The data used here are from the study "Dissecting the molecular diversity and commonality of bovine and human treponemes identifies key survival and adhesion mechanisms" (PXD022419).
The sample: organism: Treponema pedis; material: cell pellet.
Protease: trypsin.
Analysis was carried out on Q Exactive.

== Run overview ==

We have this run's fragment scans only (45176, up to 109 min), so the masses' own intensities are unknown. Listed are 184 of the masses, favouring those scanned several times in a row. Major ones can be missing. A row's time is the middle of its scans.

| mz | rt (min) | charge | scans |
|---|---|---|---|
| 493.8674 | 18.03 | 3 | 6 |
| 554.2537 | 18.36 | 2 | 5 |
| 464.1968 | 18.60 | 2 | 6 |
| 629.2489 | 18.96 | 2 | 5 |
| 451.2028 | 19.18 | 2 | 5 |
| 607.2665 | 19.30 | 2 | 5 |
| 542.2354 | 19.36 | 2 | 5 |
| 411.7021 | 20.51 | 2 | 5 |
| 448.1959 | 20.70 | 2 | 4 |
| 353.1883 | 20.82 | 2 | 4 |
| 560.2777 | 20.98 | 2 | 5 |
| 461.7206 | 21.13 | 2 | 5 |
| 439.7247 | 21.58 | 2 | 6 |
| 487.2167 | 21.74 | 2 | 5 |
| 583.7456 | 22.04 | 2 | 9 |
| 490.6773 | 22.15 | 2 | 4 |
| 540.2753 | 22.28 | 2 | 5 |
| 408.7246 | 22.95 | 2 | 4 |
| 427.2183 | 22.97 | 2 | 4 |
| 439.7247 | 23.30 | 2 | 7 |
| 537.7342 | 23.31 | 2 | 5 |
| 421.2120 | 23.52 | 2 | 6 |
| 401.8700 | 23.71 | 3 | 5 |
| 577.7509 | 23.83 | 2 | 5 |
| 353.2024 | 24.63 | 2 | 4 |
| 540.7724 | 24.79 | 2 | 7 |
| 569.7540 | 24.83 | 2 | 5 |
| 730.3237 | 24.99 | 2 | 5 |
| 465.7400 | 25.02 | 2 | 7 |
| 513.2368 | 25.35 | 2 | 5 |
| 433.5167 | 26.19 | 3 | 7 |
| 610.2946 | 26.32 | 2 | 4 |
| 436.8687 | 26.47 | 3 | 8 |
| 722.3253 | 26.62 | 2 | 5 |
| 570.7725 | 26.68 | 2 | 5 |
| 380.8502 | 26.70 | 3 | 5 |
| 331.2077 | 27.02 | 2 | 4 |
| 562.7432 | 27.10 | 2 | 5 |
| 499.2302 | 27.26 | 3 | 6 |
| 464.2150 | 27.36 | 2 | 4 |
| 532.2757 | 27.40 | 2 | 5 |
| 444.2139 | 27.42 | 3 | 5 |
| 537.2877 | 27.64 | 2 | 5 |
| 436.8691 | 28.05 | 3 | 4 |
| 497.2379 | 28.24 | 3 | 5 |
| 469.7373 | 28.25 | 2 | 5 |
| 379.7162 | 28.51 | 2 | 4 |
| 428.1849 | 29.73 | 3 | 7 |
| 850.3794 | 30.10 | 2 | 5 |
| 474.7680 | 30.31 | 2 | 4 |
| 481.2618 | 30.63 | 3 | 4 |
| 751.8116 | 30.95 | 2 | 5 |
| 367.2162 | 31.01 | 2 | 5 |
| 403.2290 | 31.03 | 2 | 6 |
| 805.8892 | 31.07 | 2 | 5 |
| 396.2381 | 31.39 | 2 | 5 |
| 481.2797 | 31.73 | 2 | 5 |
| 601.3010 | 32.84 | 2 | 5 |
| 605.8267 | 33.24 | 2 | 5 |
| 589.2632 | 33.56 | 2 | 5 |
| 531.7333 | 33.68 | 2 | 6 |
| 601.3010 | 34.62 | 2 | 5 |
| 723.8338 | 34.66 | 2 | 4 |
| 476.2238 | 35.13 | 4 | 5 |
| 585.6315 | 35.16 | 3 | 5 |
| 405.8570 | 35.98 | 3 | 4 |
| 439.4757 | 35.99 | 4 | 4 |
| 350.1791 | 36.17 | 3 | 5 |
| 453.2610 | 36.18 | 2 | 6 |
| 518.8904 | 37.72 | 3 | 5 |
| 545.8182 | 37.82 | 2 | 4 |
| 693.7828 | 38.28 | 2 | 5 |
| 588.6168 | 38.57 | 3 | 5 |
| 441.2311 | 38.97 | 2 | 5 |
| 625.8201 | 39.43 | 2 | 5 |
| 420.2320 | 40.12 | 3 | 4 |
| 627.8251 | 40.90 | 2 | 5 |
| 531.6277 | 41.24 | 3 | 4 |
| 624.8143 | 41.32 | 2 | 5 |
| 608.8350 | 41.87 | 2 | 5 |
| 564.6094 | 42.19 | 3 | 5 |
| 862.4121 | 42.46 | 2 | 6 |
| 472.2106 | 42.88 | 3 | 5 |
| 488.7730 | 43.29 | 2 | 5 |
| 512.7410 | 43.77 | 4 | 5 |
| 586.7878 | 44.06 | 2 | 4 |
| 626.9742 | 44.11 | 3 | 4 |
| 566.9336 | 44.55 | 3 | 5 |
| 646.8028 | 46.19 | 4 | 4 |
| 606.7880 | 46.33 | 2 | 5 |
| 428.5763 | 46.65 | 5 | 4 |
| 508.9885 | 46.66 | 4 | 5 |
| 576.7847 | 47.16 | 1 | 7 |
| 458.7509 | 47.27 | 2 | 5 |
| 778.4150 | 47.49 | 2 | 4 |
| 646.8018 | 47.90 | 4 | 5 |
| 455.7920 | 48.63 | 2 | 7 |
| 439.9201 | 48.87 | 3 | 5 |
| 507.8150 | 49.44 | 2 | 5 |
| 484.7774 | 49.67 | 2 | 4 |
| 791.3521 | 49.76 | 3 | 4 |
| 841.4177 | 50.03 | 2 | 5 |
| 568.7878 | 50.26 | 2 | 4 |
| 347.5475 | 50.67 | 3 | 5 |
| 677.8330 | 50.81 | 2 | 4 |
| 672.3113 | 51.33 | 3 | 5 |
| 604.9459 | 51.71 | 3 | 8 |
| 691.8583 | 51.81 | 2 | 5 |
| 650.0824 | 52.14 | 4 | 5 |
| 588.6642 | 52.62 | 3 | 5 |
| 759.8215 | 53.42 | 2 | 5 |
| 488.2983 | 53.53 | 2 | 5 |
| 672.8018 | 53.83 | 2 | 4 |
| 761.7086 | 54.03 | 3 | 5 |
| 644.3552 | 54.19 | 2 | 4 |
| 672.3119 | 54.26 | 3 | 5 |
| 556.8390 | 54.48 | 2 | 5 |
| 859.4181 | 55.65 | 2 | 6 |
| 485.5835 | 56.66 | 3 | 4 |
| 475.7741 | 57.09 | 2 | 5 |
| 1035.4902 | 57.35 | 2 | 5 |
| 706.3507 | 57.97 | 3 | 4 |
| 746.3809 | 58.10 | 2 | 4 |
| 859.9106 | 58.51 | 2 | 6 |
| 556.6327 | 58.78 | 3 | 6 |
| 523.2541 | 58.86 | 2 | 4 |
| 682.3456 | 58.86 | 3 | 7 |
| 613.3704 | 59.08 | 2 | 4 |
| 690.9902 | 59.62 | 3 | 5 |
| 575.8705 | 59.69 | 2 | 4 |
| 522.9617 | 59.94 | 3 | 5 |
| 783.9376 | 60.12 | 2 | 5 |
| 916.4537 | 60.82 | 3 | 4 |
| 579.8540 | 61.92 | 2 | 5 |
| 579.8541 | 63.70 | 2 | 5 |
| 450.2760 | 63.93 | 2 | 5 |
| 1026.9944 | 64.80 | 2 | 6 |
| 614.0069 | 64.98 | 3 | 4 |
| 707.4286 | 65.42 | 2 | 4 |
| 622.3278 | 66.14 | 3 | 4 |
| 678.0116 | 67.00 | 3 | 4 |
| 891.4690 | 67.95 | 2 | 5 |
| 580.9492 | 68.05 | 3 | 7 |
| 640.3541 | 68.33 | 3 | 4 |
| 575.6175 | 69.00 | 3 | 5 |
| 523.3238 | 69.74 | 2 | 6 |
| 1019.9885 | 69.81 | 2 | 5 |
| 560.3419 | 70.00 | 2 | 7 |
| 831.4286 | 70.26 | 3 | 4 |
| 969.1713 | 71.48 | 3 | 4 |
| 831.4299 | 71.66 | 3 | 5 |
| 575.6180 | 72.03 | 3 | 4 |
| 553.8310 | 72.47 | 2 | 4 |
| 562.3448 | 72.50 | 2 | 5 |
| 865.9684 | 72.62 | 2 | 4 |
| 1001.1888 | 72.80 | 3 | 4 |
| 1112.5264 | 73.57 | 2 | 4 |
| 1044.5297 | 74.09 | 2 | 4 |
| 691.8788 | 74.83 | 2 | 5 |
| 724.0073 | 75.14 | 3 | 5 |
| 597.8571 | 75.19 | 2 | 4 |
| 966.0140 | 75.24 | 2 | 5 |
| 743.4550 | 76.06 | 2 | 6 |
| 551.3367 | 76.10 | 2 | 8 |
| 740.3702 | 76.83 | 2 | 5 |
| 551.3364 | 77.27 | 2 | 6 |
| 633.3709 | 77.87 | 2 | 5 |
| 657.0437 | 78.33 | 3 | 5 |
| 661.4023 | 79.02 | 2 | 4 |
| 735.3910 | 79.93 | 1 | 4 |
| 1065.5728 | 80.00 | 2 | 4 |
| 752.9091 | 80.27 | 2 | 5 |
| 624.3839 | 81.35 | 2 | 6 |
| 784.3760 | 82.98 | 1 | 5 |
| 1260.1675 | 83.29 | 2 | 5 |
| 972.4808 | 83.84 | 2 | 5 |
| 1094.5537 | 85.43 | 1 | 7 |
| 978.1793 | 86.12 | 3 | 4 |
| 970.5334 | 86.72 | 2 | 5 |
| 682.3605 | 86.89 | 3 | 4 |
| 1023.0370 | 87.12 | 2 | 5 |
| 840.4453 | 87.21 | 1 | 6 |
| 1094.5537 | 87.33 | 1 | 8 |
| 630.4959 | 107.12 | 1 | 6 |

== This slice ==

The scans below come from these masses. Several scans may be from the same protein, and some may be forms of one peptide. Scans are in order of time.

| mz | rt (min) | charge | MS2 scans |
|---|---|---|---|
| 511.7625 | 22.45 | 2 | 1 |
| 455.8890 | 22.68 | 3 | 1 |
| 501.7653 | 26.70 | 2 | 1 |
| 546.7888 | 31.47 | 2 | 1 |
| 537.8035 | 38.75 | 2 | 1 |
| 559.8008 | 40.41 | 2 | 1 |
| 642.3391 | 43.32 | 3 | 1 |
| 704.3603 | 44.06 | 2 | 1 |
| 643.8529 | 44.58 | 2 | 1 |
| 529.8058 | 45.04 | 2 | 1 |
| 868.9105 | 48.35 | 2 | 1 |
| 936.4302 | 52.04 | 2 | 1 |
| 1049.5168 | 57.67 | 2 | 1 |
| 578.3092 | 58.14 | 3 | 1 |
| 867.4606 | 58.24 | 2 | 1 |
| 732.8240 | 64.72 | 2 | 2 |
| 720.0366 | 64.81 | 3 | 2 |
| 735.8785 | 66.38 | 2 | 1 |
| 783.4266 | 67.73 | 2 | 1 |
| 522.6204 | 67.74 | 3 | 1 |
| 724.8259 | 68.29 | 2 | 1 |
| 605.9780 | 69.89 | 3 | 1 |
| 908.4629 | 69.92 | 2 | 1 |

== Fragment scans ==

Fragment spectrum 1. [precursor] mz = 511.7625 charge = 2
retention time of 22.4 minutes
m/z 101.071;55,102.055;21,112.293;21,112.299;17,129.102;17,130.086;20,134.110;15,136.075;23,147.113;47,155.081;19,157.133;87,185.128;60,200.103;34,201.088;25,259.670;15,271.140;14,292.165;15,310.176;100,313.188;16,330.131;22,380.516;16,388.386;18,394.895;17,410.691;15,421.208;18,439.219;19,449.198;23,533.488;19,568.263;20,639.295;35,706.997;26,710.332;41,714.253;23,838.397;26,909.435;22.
Sequence: IAQAAEEYK (almost certain)
From: Uncharacterized protein (TPE_0320, S6A2M9, Treponema pedis)
Labelled peaks:
101.07 imm(Q)
102.06 imm(E)
129.10 y1-H2O
130.09 y1-NH3
136.08 imm(Y)
147.11 y1
157.13 a2
185.13 b2
200.10 internal AQ
201.09 internal AE
271.14 internal AQA
292.17 y2-H2O
310.18 y2
313.19 b3
330.13 internal AEE
410.69 y7-H2O++
421.21 y3-H2O
439.22 y3
568.26 y4
639.30 y5
710.33 y6
838.40 y7
909.44 y8

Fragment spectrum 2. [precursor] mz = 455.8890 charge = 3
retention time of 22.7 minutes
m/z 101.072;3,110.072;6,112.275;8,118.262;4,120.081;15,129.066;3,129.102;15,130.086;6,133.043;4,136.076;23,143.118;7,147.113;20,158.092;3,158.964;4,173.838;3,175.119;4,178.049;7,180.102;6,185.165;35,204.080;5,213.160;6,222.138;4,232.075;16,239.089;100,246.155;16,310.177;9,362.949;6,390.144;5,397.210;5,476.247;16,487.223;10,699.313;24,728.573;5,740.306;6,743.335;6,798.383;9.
Sequence: NRTDQQFTEAR (highly likely)
From: Uncharacterized protein (TPE_0320, S6A2M9, Treponema pedis)
Labelled peaks:
101.07 imm(Q)
120.08 imm(F)
158.09 y1-NH3
175.12 y1
246.16 y2
476.25 y4
487.22 b4
743.34 b6

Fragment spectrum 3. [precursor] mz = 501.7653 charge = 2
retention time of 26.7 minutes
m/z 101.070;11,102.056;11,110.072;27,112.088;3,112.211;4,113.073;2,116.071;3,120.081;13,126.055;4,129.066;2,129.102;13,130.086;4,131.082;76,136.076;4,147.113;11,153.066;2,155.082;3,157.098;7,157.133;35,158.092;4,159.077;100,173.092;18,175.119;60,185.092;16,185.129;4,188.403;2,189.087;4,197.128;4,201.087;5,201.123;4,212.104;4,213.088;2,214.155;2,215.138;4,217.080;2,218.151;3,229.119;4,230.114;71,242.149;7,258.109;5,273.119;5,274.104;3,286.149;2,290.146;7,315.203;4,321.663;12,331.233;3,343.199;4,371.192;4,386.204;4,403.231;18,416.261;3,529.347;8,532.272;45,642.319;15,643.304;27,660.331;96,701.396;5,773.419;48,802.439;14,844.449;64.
Sequence: SAAIQEIDR (almost certain)
From: Uncharacterized protein (TPE_0320, S6A2M9, Treponema pedis)
Labelled peaks:
101.07 imm(Q)
102.06 imm(E)
112.09 imm(R-NH3)
131.08 a2
157.13 internal AI-CO
158.09 y1-NH3
159.08 b2
175.12 y1
185.13 internal AI
201.12 internal ID-CO
212.10 b3-H2O
214.16 internal IQ-CO
229.12 internal ID
230.11 b3
242.15 internal IQ
258.11 internal QE
273.12 y2-NH3
290.15 y2
315.20 a4
321.66 y5-H2O++
343.20 b4
371.19 internal IQE
386.20 y3-NH3
403.23 y3
532.27 y4
642.32 y5-H2O
643.30 y5-NH3
660.33 y5
773.42 y6
844.45 y7

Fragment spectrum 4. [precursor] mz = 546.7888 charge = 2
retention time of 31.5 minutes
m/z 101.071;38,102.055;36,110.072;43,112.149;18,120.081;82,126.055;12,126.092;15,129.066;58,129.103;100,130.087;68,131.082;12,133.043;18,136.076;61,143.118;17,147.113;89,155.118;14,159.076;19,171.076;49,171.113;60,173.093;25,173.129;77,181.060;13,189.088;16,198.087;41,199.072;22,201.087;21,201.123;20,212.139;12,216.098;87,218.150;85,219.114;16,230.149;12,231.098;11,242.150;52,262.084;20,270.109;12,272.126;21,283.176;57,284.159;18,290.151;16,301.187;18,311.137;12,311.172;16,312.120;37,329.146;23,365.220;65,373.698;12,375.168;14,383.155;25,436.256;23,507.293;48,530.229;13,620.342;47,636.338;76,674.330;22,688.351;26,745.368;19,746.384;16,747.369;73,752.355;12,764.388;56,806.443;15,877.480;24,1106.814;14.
Sequence: AGSLQEAAFAK (almost certain)
From: Uncharacterized protein (TPE_0320, S6A2M9, Treponema pedis)
Labelled peaks:
101.07 a2
102.06 imm(E)
120.08 imm(F)
129.07 b2
129.10 y1-H2O
130.09 y1-NH3
147.11 y1
173.09 internal EA-CO
198.09 b3-H2O
201.09 internal EA
201.12 y2-NH3
216.10 b3
218.15 y2
219.11 internal AF
242.15 internal LQ
272.13 internal EAA
290.15 internal AAF
311.14 internal QEA-H2O
311.17 b4-H2O
329.15 internal QEA
365.22 y3
373.70 y7-H2O++
436.26 y4
507.29 y5
636.34 y6
746.38 y7-H2O
747.37 y7-NH3
764.39 y7
877.48 y8

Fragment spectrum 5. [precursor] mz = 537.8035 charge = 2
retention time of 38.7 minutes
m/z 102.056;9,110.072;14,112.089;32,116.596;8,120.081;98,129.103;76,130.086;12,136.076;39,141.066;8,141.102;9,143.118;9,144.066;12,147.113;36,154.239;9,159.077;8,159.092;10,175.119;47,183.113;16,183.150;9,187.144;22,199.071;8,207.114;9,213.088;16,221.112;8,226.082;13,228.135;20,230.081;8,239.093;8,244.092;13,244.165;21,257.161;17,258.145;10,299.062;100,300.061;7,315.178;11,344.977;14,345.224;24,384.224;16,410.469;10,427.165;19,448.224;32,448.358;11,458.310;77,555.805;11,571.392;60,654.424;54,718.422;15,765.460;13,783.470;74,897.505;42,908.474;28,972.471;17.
Sequence: INEM[+15.9949]ILAVR (almost certain)
From: Uncharacterized protein (TPE_0320, S6A2M9, Treponema pedis)
Labelled peaks:
102.06 imm(E)
112.09 imm(R-NH3)
175.12 y1
228.14 b2
257.16 y2-NH3
345.22 y3
458.31 y4
571.39 y5
718.42 y6
783.47 y7-CH4SO

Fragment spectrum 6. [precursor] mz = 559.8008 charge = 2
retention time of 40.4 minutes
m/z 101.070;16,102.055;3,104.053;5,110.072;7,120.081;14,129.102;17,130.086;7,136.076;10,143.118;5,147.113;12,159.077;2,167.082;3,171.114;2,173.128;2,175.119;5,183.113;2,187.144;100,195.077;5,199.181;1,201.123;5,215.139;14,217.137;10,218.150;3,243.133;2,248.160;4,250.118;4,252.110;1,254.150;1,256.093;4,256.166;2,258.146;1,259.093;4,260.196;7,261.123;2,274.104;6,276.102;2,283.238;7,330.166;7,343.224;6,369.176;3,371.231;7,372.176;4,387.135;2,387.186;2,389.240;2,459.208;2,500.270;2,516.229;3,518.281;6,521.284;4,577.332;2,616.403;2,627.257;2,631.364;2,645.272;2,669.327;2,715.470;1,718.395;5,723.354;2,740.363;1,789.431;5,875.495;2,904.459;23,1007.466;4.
Sequence: TIDASIEELK (almost certain)
From: Uncharacterized protein (TPE_0320, S6A2M9, Treponema pedis)
Labelled peaks:
102.06 imm(E)
129.10 y1-H2O
130.09 y1-NH3
147.11 y1
159.08 internal AS
173.13 internal SI-CO
183.11 internal SI-H2O
187.14 a2
201.12 internal SI
215.14 b2
243.13 internal IE
256.09 internal DAS-H2O
259.09 internal EE
260.20 y2
274.10 internal DAS
330.17 b3
371.23 y3-H2O
372.18 internal IEE
387.19 internal IDAS
389.24 y3
459.21 internal SIEE
500.27 y4-H2O
518.28 y4
631.36 y5
718.40 y6
789.43 y7
904.46 y8

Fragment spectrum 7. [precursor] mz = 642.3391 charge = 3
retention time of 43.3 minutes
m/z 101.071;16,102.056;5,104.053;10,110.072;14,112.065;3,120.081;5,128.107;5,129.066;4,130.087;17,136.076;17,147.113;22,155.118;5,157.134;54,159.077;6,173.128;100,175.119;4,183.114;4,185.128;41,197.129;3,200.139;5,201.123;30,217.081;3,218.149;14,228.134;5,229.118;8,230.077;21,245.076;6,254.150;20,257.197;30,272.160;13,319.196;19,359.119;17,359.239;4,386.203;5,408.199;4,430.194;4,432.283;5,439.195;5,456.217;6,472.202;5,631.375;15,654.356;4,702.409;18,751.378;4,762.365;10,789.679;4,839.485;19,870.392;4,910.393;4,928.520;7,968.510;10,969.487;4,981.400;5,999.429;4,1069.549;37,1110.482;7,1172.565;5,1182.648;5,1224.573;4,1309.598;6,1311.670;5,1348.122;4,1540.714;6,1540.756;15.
Sequence: IASINDELTEHAAQITAK (almost certain)
From: Uncharacterized protein (TPE_0320, S6A2M9, Treponema pedis)
Labelled peaks:
101.07 imm(Q)
102.06 imm(E)
110.07 imm(H)
130.09 y1-NH3
147.11 y1
157.13 a2
159.08 internal AS
185.13 b2
200.14 y2-H2O
201.12 y2-NH3
217.08 internal DE-CO
218.15 y2
228.13 internal IN
230.08 internal ND
245.08 internal DE
254.15 b3-H2O
272.16 b3
319.20 y3
359.12 internal NDE
386.20 internal ASIN
408.20 internal HAAQ
430.19 internal SIND
432.28 y4
439.20 internal TEHA
472.20 internal INDE
631.38 y6
702.41 y7
762.37 y14-NH3++
839.49 y8
968.51 y9
1069.55 y10
1182.65 y11
1311.67 y12
1540.76 y14

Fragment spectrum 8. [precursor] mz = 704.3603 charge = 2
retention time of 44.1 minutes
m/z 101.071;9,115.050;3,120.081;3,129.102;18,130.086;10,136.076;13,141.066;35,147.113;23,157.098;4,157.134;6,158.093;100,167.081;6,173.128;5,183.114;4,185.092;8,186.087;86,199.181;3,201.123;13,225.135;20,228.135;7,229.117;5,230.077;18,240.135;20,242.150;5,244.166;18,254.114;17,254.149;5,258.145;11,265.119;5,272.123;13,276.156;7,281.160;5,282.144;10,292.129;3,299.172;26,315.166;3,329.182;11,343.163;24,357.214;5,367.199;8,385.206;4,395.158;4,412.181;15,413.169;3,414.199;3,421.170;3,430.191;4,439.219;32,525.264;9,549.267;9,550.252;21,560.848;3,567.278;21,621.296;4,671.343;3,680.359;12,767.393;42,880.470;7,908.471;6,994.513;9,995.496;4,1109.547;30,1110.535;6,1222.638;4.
Sequence: NAIDNLSLQYEK (almost certain)
From: Uncharacterized protein (TPE_0320, S6A2M9, Treponema pedis)
Labelled peaks:
101.07 imm(Q)
129.10 y1-H2O
130.09 y1-NH3
136.08 imm(Y)
147.11 y1
158.09 a2
173.13 internal LS-CO
183.11 internal LS-H2O
186.09 b2
201.12 internal LS
228.14 internal NL
229.12 internal ID
230.08 internal DN
242.15 internal LQ
258.15 y2-H2O
276.16 y2
281.16 b3-H2O
282.14 b3-NH3
292.13 internal QY
299.17 b3
315.17 internal NLS
329.18 internal SLQ
343.16 internal IDN
414.20 b4
421.17 internal QYE
430.19 internal DNLS
439.22 y3
549.27 y4-H2O
550.25 y4-NH3
567.28 y4
680.36 y5
767.39 y6
880.47 y7
994.51 y8
1109.55 y9
1222.64 y10

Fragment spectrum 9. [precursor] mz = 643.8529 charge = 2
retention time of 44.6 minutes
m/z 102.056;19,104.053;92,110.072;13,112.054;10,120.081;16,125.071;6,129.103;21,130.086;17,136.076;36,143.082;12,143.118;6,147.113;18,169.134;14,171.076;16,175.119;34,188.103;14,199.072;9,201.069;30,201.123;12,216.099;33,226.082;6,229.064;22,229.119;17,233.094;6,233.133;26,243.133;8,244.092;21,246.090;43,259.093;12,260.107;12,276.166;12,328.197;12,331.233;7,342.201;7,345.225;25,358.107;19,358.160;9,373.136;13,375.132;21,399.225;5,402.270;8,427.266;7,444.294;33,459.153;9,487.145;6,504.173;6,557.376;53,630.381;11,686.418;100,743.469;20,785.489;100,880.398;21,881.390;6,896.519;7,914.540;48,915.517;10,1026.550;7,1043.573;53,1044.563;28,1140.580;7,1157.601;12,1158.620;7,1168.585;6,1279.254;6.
Sequence: NTNDVLEVAAIK (highly likely)
From: Uncharacterized protein (TPE_0320, S6A2M9, Treponema pedis)
Labelled peaks:
102.06 imm(E)
129.10 y1-H2O
130.09 y1-NH3
147.11 y1
188.10 a2
199.07 b2-NH3
216.10 b2
331.23 y3
402.27 y4
630.38 y6
743.47 y7
1140.58 b11

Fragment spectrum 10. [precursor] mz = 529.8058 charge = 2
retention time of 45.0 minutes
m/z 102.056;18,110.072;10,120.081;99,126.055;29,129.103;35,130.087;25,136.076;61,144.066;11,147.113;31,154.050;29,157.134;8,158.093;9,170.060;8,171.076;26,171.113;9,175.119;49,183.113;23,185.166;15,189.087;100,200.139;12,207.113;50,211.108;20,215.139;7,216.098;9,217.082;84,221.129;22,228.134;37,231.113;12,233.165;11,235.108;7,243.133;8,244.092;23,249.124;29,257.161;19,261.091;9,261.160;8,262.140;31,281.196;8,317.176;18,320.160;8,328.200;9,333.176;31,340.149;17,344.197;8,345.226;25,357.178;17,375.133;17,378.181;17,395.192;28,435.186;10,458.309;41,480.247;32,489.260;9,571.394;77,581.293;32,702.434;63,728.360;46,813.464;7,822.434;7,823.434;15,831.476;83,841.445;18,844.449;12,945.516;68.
Against scan 5, the neutral mass is about 16.00 Da lighter. Shared peaks include that scan's b2, y1, y3, y4 and y5. Shifted by that mass: scan 5's y6 to 702.43.
Sequence: INEMILAVR (almost certain)
From: Uncharacterized protein (TPE_0320, S6A2M9, Treponema pedis)
Labelled peaks:
102.06 imm(E)
158.09 y1-NH3
175.12 y1
200.14 a2
211.11 b2-NH3
228.13 b2
257.16 y2-NH3
328.20 y3-NH3
340.15 b3-NH3
345.23 y3
357.18 b3
375.13 internal NEM
458.31 y4
571.39 y5
702.43 y6
813.46 y7-H2O
831.48 y7
945.52 y8
Looks chimeric with: SEIFTFADK, charge 2, m/z 529.26; its peaks: y1 147.11, b2 217.08, y2 262.14, y3 333.18, y4 480.25, y5 581.29, y6 728.36, y7 841.45

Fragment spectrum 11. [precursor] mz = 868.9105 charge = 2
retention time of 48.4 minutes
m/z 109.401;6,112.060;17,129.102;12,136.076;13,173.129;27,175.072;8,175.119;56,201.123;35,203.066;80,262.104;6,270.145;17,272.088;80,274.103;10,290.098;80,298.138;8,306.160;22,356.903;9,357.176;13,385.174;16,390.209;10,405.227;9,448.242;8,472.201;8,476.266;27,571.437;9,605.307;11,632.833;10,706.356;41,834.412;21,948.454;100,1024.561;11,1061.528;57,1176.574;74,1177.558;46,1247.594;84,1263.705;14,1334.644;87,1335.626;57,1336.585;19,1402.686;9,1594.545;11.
Sequence: SDSLSADLNQTEAVMR (almost certain)
From: Uncharacterized protein (TPE_0320, S6A2M9, Treponema pedis)
Labelled peaks:
173.13 internal SL-CO
175.07 a2
175.12 y1
201.12 internal SL
203.07 b2
262.10 a3
272.09 b3-H2O
274.10 internal SAD
290.10 b3
306.16 y2
385.17 b4-H2O
405.23 y3
472.20 b5-H2O
476.27 y4
605.31 y5
706.36 y6
834.41 y7
948.45 y8
1061.53 y9
1176.57 y10
1247.59 y11
1334.64 y12

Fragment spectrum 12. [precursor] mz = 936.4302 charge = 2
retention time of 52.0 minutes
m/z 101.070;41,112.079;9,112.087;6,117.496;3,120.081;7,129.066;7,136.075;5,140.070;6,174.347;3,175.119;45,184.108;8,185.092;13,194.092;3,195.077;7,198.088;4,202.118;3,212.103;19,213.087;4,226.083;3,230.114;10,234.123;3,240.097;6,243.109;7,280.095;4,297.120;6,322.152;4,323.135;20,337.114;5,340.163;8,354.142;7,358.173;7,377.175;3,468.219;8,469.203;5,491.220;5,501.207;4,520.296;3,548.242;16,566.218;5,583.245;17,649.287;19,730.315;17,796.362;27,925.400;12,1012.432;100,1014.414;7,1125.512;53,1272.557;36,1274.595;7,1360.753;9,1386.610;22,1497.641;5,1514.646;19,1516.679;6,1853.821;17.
Sequence: QTQQNFLSEFTGNSDR (almost certain)
From: Uncharacterized protein (TPE_0320, S6A2M9, Treponema pedis)
Labelled peaks:
101.07 a1
112.09 imm(R-NH3)
120.08 imm(F)
175.12 y1
202.12 a2
212.10 b2-H2O
213.09 b2-NH3
230.11 b2
243.11 internal QN
340.16 b3-H2O
358.17 b3
377.18 y3
468.22 b4-H2O
469.20 b4-NH3
491.22 y4
548.24 y5
583.25 b5-NH3
649.29 y6
730.32 b6-NH3
796.36 y7
925.40 y8
1012.43 y9
1125.51 y10
1386.61 y12
1497.64 y13-NH3

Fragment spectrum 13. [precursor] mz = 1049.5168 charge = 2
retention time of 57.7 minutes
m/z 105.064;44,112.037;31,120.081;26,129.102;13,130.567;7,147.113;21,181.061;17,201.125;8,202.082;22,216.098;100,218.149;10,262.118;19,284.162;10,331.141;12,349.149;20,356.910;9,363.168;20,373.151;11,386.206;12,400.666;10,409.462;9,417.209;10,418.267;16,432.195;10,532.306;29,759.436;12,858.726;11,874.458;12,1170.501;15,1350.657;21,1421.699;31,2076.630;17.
Sequence: SQFNSLASNFQDNINSLAK (almost certain)
From: Uncharacterized protein (TPE_0320, S6A2M9, Treponema pedis)
Labelled peaks:
120.08 imm(F)
129.10 y1-H2O
147.11 y1
201.13 y2-NH3
202.08 internal NS
216.10 b2
218.15 y2
262.12 internal FN
331.14 internal FNS-H2O
349.15 internal FNS
363.17 b3
418.27 y4
532.31 y5
759.44 y7
874.46 y8
1350.66 y12
1421.70 y13

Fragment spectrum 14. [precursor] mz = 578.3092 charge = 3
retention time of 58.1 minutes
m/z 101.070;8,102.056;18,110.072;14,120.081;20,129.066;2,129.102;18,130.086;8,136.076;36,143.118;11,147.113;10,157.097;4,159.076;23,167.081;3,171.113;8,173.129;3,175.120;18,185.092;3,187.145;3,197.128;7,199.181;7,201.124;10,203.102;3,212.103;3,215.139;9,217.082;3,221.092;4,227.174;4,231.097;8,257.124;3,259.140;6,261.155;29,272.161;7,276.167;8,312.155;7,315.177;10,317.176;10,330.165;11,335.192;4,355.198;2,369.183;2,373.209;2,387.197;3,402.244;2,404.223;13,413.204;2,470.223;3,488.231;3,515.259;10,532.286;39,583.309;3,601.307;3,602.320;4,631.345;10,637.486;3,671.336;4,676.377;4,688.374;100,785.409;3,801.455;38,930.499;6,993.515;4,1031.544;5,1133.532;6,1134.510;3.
Sequence: SALTDLTTELGVQQTR (almost certain)
From: Uncharacterized protein (TPE_0320, S6A2M9, Treponema pedis)
Labelled peaks:
101.07 imm(Q)
102.06 imm(E)
129.10 internal GV-CO
143.12 internal LG-CO
157.10 internal GV
159.08 b2
171.11 internal LG
175.12 y1
185.09 internal TT-H2O
187.15 internal LT-CO
197.13 internal LT-H2O
203.10 internal TT
215.14 internal LT
217.08 internal TD
231.10 internal TE
257.12 internal QQ
259.14 y2-NH3
272.16 b3
276.17 y2
312.16 internal LTD-H2O
330.17 internal LTD
355.20 b4-H2O
373.21 b4
387.20 y3-NH3
404.22 y3
470.22 b5-H2O
488.23 b5
515.26 y4-NH3
532.29 y4
583.31 b6-H2O
601.31 b6
631.35 y5
671.34 y6-NH3
688.37 y6
785.41 b8-H2O
801.46 y7
930.50 y8
1031.54 y9

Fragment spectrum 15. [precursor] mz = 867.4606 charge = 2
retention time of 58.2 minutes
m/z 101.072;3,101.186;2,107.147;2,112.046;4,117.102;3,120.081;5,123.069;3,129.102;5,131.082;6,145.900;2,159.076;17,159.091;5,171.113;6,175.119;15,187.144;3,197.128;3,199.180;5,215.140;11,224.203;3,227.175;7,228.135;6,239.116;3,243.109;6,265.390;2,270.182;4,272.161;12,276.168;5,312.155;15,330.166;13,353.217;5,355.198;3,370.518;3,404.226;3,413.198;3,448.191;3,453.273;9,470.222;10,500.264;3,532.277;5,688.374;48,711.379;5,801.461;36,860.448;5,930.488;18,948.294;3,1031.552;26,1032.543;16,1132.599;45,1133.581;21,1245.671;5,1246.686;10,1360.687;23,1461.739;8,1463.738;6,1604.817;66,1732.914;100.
Sequence: SALTDLTTELGVQQTR with an M+1 precursor (almost certain)
From: Uncharacterized protein (TPE_0320, S6A2M9, Treponema pedis)
Labelled peaks:
101.07 imm(Q)
131.08 a2
159.08 b2
171.11 internal LG
175.12 y1
187.14 internal LT-CO
197.13 internal LT-H2O
215.14 internal LT
228.14 internal VQ
270.18 internal LGV
272.16 b3
276.17 y2
312.16 internal LTD-H2O
330.17 internal LTD
355.20 b4-H2O
404.23 y3
470.22 b5-H2O
532.28 y4
688.37 y6
801.46 y7
930.49 y8
1031.55 y9
1132.60 y10
1245.67 y11
1360.69 y12
1461.74 y13
1732.91 prec

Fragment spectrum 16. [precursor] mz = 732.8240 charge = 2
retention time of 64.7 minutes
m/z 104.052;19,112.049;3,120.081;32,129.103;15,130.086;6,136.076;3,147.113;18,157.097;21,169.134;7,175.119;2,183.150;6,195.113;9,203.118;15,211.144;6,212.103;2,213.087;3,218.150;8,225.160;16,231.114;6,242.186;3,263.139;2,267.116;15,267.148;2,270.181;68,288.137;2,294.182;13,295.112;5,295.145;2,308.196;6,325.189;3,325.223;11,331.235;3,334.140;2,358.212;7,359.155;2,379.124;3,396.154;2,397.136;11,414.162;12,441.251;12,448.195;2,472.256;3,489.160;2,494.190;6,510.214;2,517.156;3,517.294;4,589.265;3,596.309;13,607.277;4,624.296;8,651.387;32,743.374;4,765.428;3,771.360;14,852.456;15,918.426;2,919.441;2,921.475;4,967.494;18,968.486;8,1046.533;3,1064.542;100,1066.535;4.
Sequence: M[+15.9949]FEDDFFADLAK (highly likely)
From: Uncharacterized protein (TPE_0320, S6A2M9, Treponema pedis)
Labelled peaks:
104.05 imm(M)
120.08 imm(F)
129.10 y1-H2O
130.09 y1-NH3
147.11 y1
218.15 y2
231.11 b2-CH4SO
267.12 a2
295.11 b2
331.24 y3
396.15 a3
517.29 y5

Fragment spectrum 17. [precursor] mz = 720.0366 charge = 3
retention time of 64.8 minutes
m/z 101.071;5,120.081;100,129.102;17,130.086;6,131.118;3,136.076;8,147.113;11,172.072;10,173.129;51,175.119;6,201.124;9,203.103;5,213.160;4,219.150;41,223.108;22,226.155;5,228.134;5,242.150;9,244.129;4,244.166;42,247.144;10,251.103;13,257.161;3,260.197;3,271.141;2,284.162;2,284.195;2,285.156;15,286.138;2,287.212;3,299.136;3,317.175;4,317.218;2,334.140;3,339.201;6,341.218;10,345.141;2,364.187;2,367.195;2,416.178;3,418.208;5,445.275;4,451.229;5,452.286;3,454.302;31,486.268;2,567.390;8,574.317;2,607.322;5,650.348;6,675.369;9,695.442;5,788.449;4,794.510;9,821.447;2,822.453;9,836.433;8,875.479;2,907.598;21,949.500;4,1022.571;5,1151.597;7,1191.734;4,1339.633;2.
Sequence: SLFDDKITSFESLTENAIK (almost certain)
From: Uncharacterized protein (TPE_0320, S6A2M9, Treponema pedis)
Labelled peaks:
120.08 imm(F)
129.10 y1-H2O
130.09 y1-NH3
147.11 y1
173.13 a2
201.12 b2
260.20 y2
345.14 internal TEN
416.18 internal TENA
445.28 y4
574.32 y5
675.37 y6
788.45 y7
875.48 y8
1151.60 y10
Looks chimeric with: FVNGILVQLPLPK, charge 2, m/z 719.45; its peaks: y2 244.17, b2 247.14, b4 418.21, y4 454.30, y5 567.39, y6 695.44, y7 794.51, y8 907.60

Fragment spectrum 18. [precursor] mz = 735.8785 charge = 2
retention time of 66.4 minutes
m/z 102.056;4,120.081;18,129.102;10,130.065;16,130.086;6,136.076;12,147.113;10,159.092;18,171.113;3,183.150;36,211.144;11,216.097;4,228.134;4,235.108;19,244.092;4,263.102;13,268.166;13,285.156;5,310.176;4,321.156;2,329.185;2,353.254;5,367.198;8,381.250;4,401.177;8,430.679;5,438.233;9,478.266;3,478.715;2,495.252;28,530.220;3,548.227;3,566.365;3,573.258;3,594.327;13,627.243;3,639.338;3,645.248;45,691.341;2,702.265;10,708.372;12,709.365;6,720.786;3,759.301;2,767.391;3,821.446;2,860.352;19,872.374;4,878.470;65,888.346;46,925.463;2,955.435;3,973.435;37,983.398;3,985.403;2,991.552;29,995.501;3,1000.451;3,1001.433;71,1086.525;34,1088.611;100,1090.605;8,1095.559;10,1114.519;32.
Sequence: DFISQIQYDITK (highly likely)
From: Uncharacterized protein (TPE_0320, S6A2M9, Treponema pedis)
Labelled peaks:
120.08 imm(F)
129.10 y1-H2O
130.09 y1-NH3
136.08 imm(Y)
147.11 y1
235.11 a2
263.10 b2
573.26 b5-H2O
639.34 y5
767.39 y6
995.50 b8
1095.56 y9

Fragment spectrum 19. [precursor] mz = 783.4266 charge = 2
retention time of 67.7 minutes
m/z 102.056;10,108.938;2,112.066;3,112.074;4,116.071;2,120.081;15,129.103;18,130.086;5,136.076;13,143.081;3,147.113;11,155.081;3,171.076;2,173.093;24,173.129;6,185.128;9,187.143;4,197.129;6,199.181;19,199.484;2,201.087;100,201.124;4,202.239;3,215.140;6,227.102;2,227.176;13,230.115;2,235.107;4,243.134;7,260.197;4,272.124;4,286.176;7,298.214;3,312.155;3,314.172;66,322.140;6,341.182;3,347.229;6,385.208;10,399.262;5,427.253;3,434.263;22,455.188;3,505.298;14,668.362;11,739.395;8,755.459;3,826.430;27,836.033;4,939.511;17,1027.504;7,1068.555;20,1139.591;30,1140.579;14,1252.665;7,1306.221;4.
Sequence: AELLAEISAYASSIK (almost certain)
From: Uncharacterized protein (TPE_0320, S6A2M9, Treponema pedis)
Labelled peaks:
102.06 imm(E)
129.10 y1-H2O
130.09 y1-NH3
136.08 imm(Y)
147.11 y1
173.09 a2
173.13 internal IS-CO
185.13 internal LA
199.18 internal LL-CO
201.09 b2
201.12 internal IS
215.14 internal EL-CO
227.18 internal LL
235.11 internal AY
243.13 internal EL
260.20 y2
286.18 a3
298.21 internal LLA
314.17 b3
322.14 internal SAY
347.23 y3
399.26 a4
427.25 b4
434.26 y4
505.30 y5
668.36 y6
739.40 y7
826.43 y8
939.51 y9
1068.56 y10
1139.59 y11
1252.67 y12

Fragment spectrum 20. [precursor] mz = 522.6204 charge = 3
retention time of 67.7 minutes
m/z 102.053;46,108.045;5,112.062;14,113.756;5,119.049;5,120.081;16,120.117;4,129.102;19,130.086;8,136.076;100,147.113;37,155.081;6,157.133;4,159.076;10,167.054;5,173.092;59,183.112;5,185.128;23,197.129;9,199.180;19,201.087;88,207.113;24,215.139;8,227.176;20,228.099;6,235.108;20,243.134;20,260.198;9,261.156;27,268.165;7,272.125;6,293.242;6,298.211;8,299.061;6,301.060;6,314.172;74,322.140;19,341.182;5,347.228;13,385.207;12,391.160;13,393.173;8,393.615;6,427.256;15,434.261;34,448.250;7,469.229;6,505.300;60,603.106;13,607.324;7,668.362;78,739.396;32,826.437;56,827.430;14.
The same neutral mass as scan 19, in a different charge state and at about the same time. Shared peaks include that scan's y1, y2, y3, y4, y5, y6, y7 and y8.
Sequence: AELLAEISAYASSIK (almost certain)
From: Uncharacterized protein (TPE_0320, S6A2M9, Treponema pedis)
Labelled peaks:
129.10 y1-H2O
130.09 y1-NH3
136.08 imm(Y)
147.11 y1
157.13 internal LA-CO
159.08 internal SA
173.09 a2
185.13 internal LA
199.18 internal LL-CO
201.09 b2
207.11 internal AY-CO
215.14 internal EL-CO
227.18 internal LL
235.11 internal AY
243.13 internal EL
260.20 y2
298.21 internal LLA
314.17 b3
322.14 internal SAY
347.23 y3
427.26 b4
434.26 y4
505.30 y5
668.36 y6
739.40 y7
826.44 y8

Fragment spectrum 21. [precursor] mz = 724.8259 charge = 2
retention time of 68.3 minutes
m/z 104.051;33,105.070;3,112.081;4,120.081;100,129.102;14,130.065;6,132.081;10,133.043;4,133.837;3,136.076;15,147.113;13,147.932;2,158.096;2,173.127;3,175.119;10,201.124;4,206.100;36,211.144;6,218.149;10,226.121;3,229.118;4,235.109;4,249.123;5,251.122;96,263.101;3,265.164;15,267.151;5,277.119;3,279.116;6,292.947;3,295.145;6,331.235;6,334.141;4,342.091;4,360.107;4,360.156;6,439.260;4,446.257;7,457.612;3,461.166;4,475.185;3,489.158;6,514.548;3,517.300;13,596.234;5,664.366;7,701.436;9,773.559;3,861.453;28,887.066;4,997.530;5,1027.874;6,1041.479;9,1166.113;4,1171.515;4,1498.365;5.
Against scan 16, the neutral mass is about 16.00 Da lighter. Shared peaks include scan 16's y1, y2, y3 and y5. Shifted by that mass: scan 16's b2 to 279.12.
Sequence: MFEDDFFADLAK (almost certain)
From: Uncharacterized protein (TPE_0320, S6A2M9, Treponema pedis)
Labelled peaks:
104.05 imm(M)
120.08 imm(F)
129.10 y1-H2O
147.11 y1
201.12 y2-NH3
218.15 y2
229.12 internal DL
235.11 internal DF-CO
249.12 internal FE-CO
251.12 a2
263.10 internal DF
267.15 internal FF-CO
277.12 internal FE
279.12 b2
295.15 internal FF
331.24 y3
334.14 internal FAD
446.26 y4
517.30 y5
664.37 y6
1041.48 y9

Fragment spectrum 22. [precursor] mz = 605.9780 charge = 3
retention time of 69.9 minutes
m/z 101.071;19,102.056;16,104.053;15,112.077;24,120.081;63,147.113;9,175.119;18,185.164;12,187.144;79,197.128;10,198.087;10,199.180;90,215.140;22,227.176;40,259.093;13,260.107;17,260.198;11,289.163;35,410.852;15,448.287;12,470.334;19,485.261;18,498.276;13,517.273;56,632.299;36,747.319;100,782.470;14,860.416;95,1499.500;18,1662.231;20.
Sequence: ILEEMQLVIDDVENR (almost certain)
From: Uncharacterized protein (TPE_0320, S6A2M9, Treponema pedis)
Labelled peaks:
101.07 imm(Q)
102.06 imm(E)
104.05 imm(M)
175.12 y1
199.18 a2
227.18 b2
259.09 internal EE
260.11 internal MQ
289.16 y2
485.26 b4
517.27 y4
632.30 y5
747.32 y6
860.42 y7

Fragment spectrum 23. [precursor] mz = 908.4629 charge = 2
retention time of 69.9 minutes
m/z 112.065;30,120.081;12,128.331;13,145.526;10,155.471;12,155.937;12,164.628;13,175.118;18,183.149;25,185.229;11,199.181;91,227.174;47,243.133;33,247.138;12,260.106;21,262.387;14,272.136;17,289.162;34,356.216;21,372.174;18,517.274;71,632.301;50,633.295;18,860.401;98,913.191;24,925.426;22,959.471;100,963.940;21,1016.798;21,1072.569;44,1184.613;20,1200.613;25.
The same neutral mass as scan 22, in a different charge state and at about the same time. Shared peaks include scan 22's b2, y1, y2, y4, y5 and y7.
Sequence: ILEEMQLVIDDVENR (almost certain)
From: Uncharacterized protein (TPE_0320, S6A2M9, Treponema pedis)
Labelled peaks:
175.12 y1
199.18 a2
227.17 b2
243.13 internal LE
260.11 internal MQ
272.14 y2-NH3
289.16 y2
356.22 b3
372.17 internal LEE
517.27 y4
632.30 y5
860.40 y7
959.47 y8
1072.57 y9
1184.61 b10
1200.61 y10

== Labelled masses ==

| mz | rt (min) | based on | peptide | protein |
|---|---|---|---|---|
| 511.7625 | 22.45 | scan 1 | IAQAAEEYK | Uncharacterized protein (S6A2M9) |
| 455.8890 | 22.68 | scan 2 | NRTDQQFTEAR | Uncharacterized protein (S6A2M9) |
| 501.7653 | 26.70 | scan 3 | SAAIQEIDR | Uncharacterized protein (S6A2M9) |
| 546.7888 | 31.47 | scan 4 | AGSLQEAAFAK | Uncharacterized protein (S6A2M9) |
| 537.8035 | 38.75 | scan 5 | INEM[+15.9949]ILAVR | Uncharacterized protein (S6A2M9) |
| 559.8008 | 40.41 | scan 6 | TIDASIEELK | Uncharacterized protein (S6A2M9) |
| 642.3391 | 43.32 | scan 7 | IASINDELTEHAAQITAK | Uncharacterized protein (S6A2M9) |
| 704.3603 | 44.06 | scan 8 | NAIDNLSLQYEK | Uncharacterized protein (S6A2M9) |
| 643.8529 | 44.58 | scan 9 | NTNDVLEVAAIK | Uncharacterized protein (S6A2M9) |
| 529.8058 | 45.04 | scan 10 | INEMILAVR | Uncharacterized protein (S6A2M9) |
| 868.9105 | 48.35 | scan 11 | SDSLSADLNQTEAVMR | Uncharacterized protein (S6A2M9) |
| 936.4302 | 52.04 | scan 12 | QTQQNFLSEFTGNSDR | Uncharacterized protein (S6A2M9) |
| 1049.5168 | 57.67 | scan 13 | SQFNSLASNFQDNINSLAK | Uncharacterized protein (S6A2M9) |
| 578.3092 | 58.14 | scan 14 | SALTDLTTELGVQQTR | Uncharacterized protein (S6A2M9) |
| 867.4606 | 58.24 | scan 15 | SALTDLTTELGVQQTR with an M+1 precursor | Uncharacterized protein (S6A2M9) |
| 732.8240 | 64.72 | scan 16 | M[+15.9949]FEDDFFADLAK | Uncharacterized protein (S6A2M9) |
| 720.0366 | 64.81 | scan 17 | SLFDDKITSFESLTENAIK | Uncharacterized protein (S6A2M9) |
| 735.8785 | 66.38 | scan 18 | DFISQIQYDITK | Uncharacterized protein (S6A2M9) |
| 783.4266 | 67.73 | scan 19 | AELLAEISAYASSIK | Uncharacterized protein (S6A2M9) |
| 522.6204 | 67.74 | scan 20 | AELLAEISAYASSIK | Uncharacterized protein (S6A2M9) |
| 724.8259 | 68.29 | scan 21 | MFEDDFFADLAK | Uncharacterized protein (S6A2M9) |
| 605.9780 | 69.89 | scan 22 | ILEEMQLVIDDVENR | Uncharacterized protein (S6A2M9) |
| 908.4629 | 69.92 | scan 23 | ILEEMQLVIDDVENR | Uncharacterized protein (S6A2M9) |

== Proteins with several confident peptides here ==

- Scans 1, 2, 3, 4, 5, 6, 7, 8, 9, 10, 11, 12, 13, 14, 15, 16, 17, 18, 19, 20, 21, 22 and 23: 18 peptides of Uncharacterized protein (TPE_0320, S6A2M9, Treponema pedis). These scans cover residues 54-69, 95-103, 179-193, 200-211, 227-237, 288-299, 326-360, 403-433, 440-449, 462-473, 519-527, 633-662, 697-714, 744-752 and 823-834 of its 1081 residues.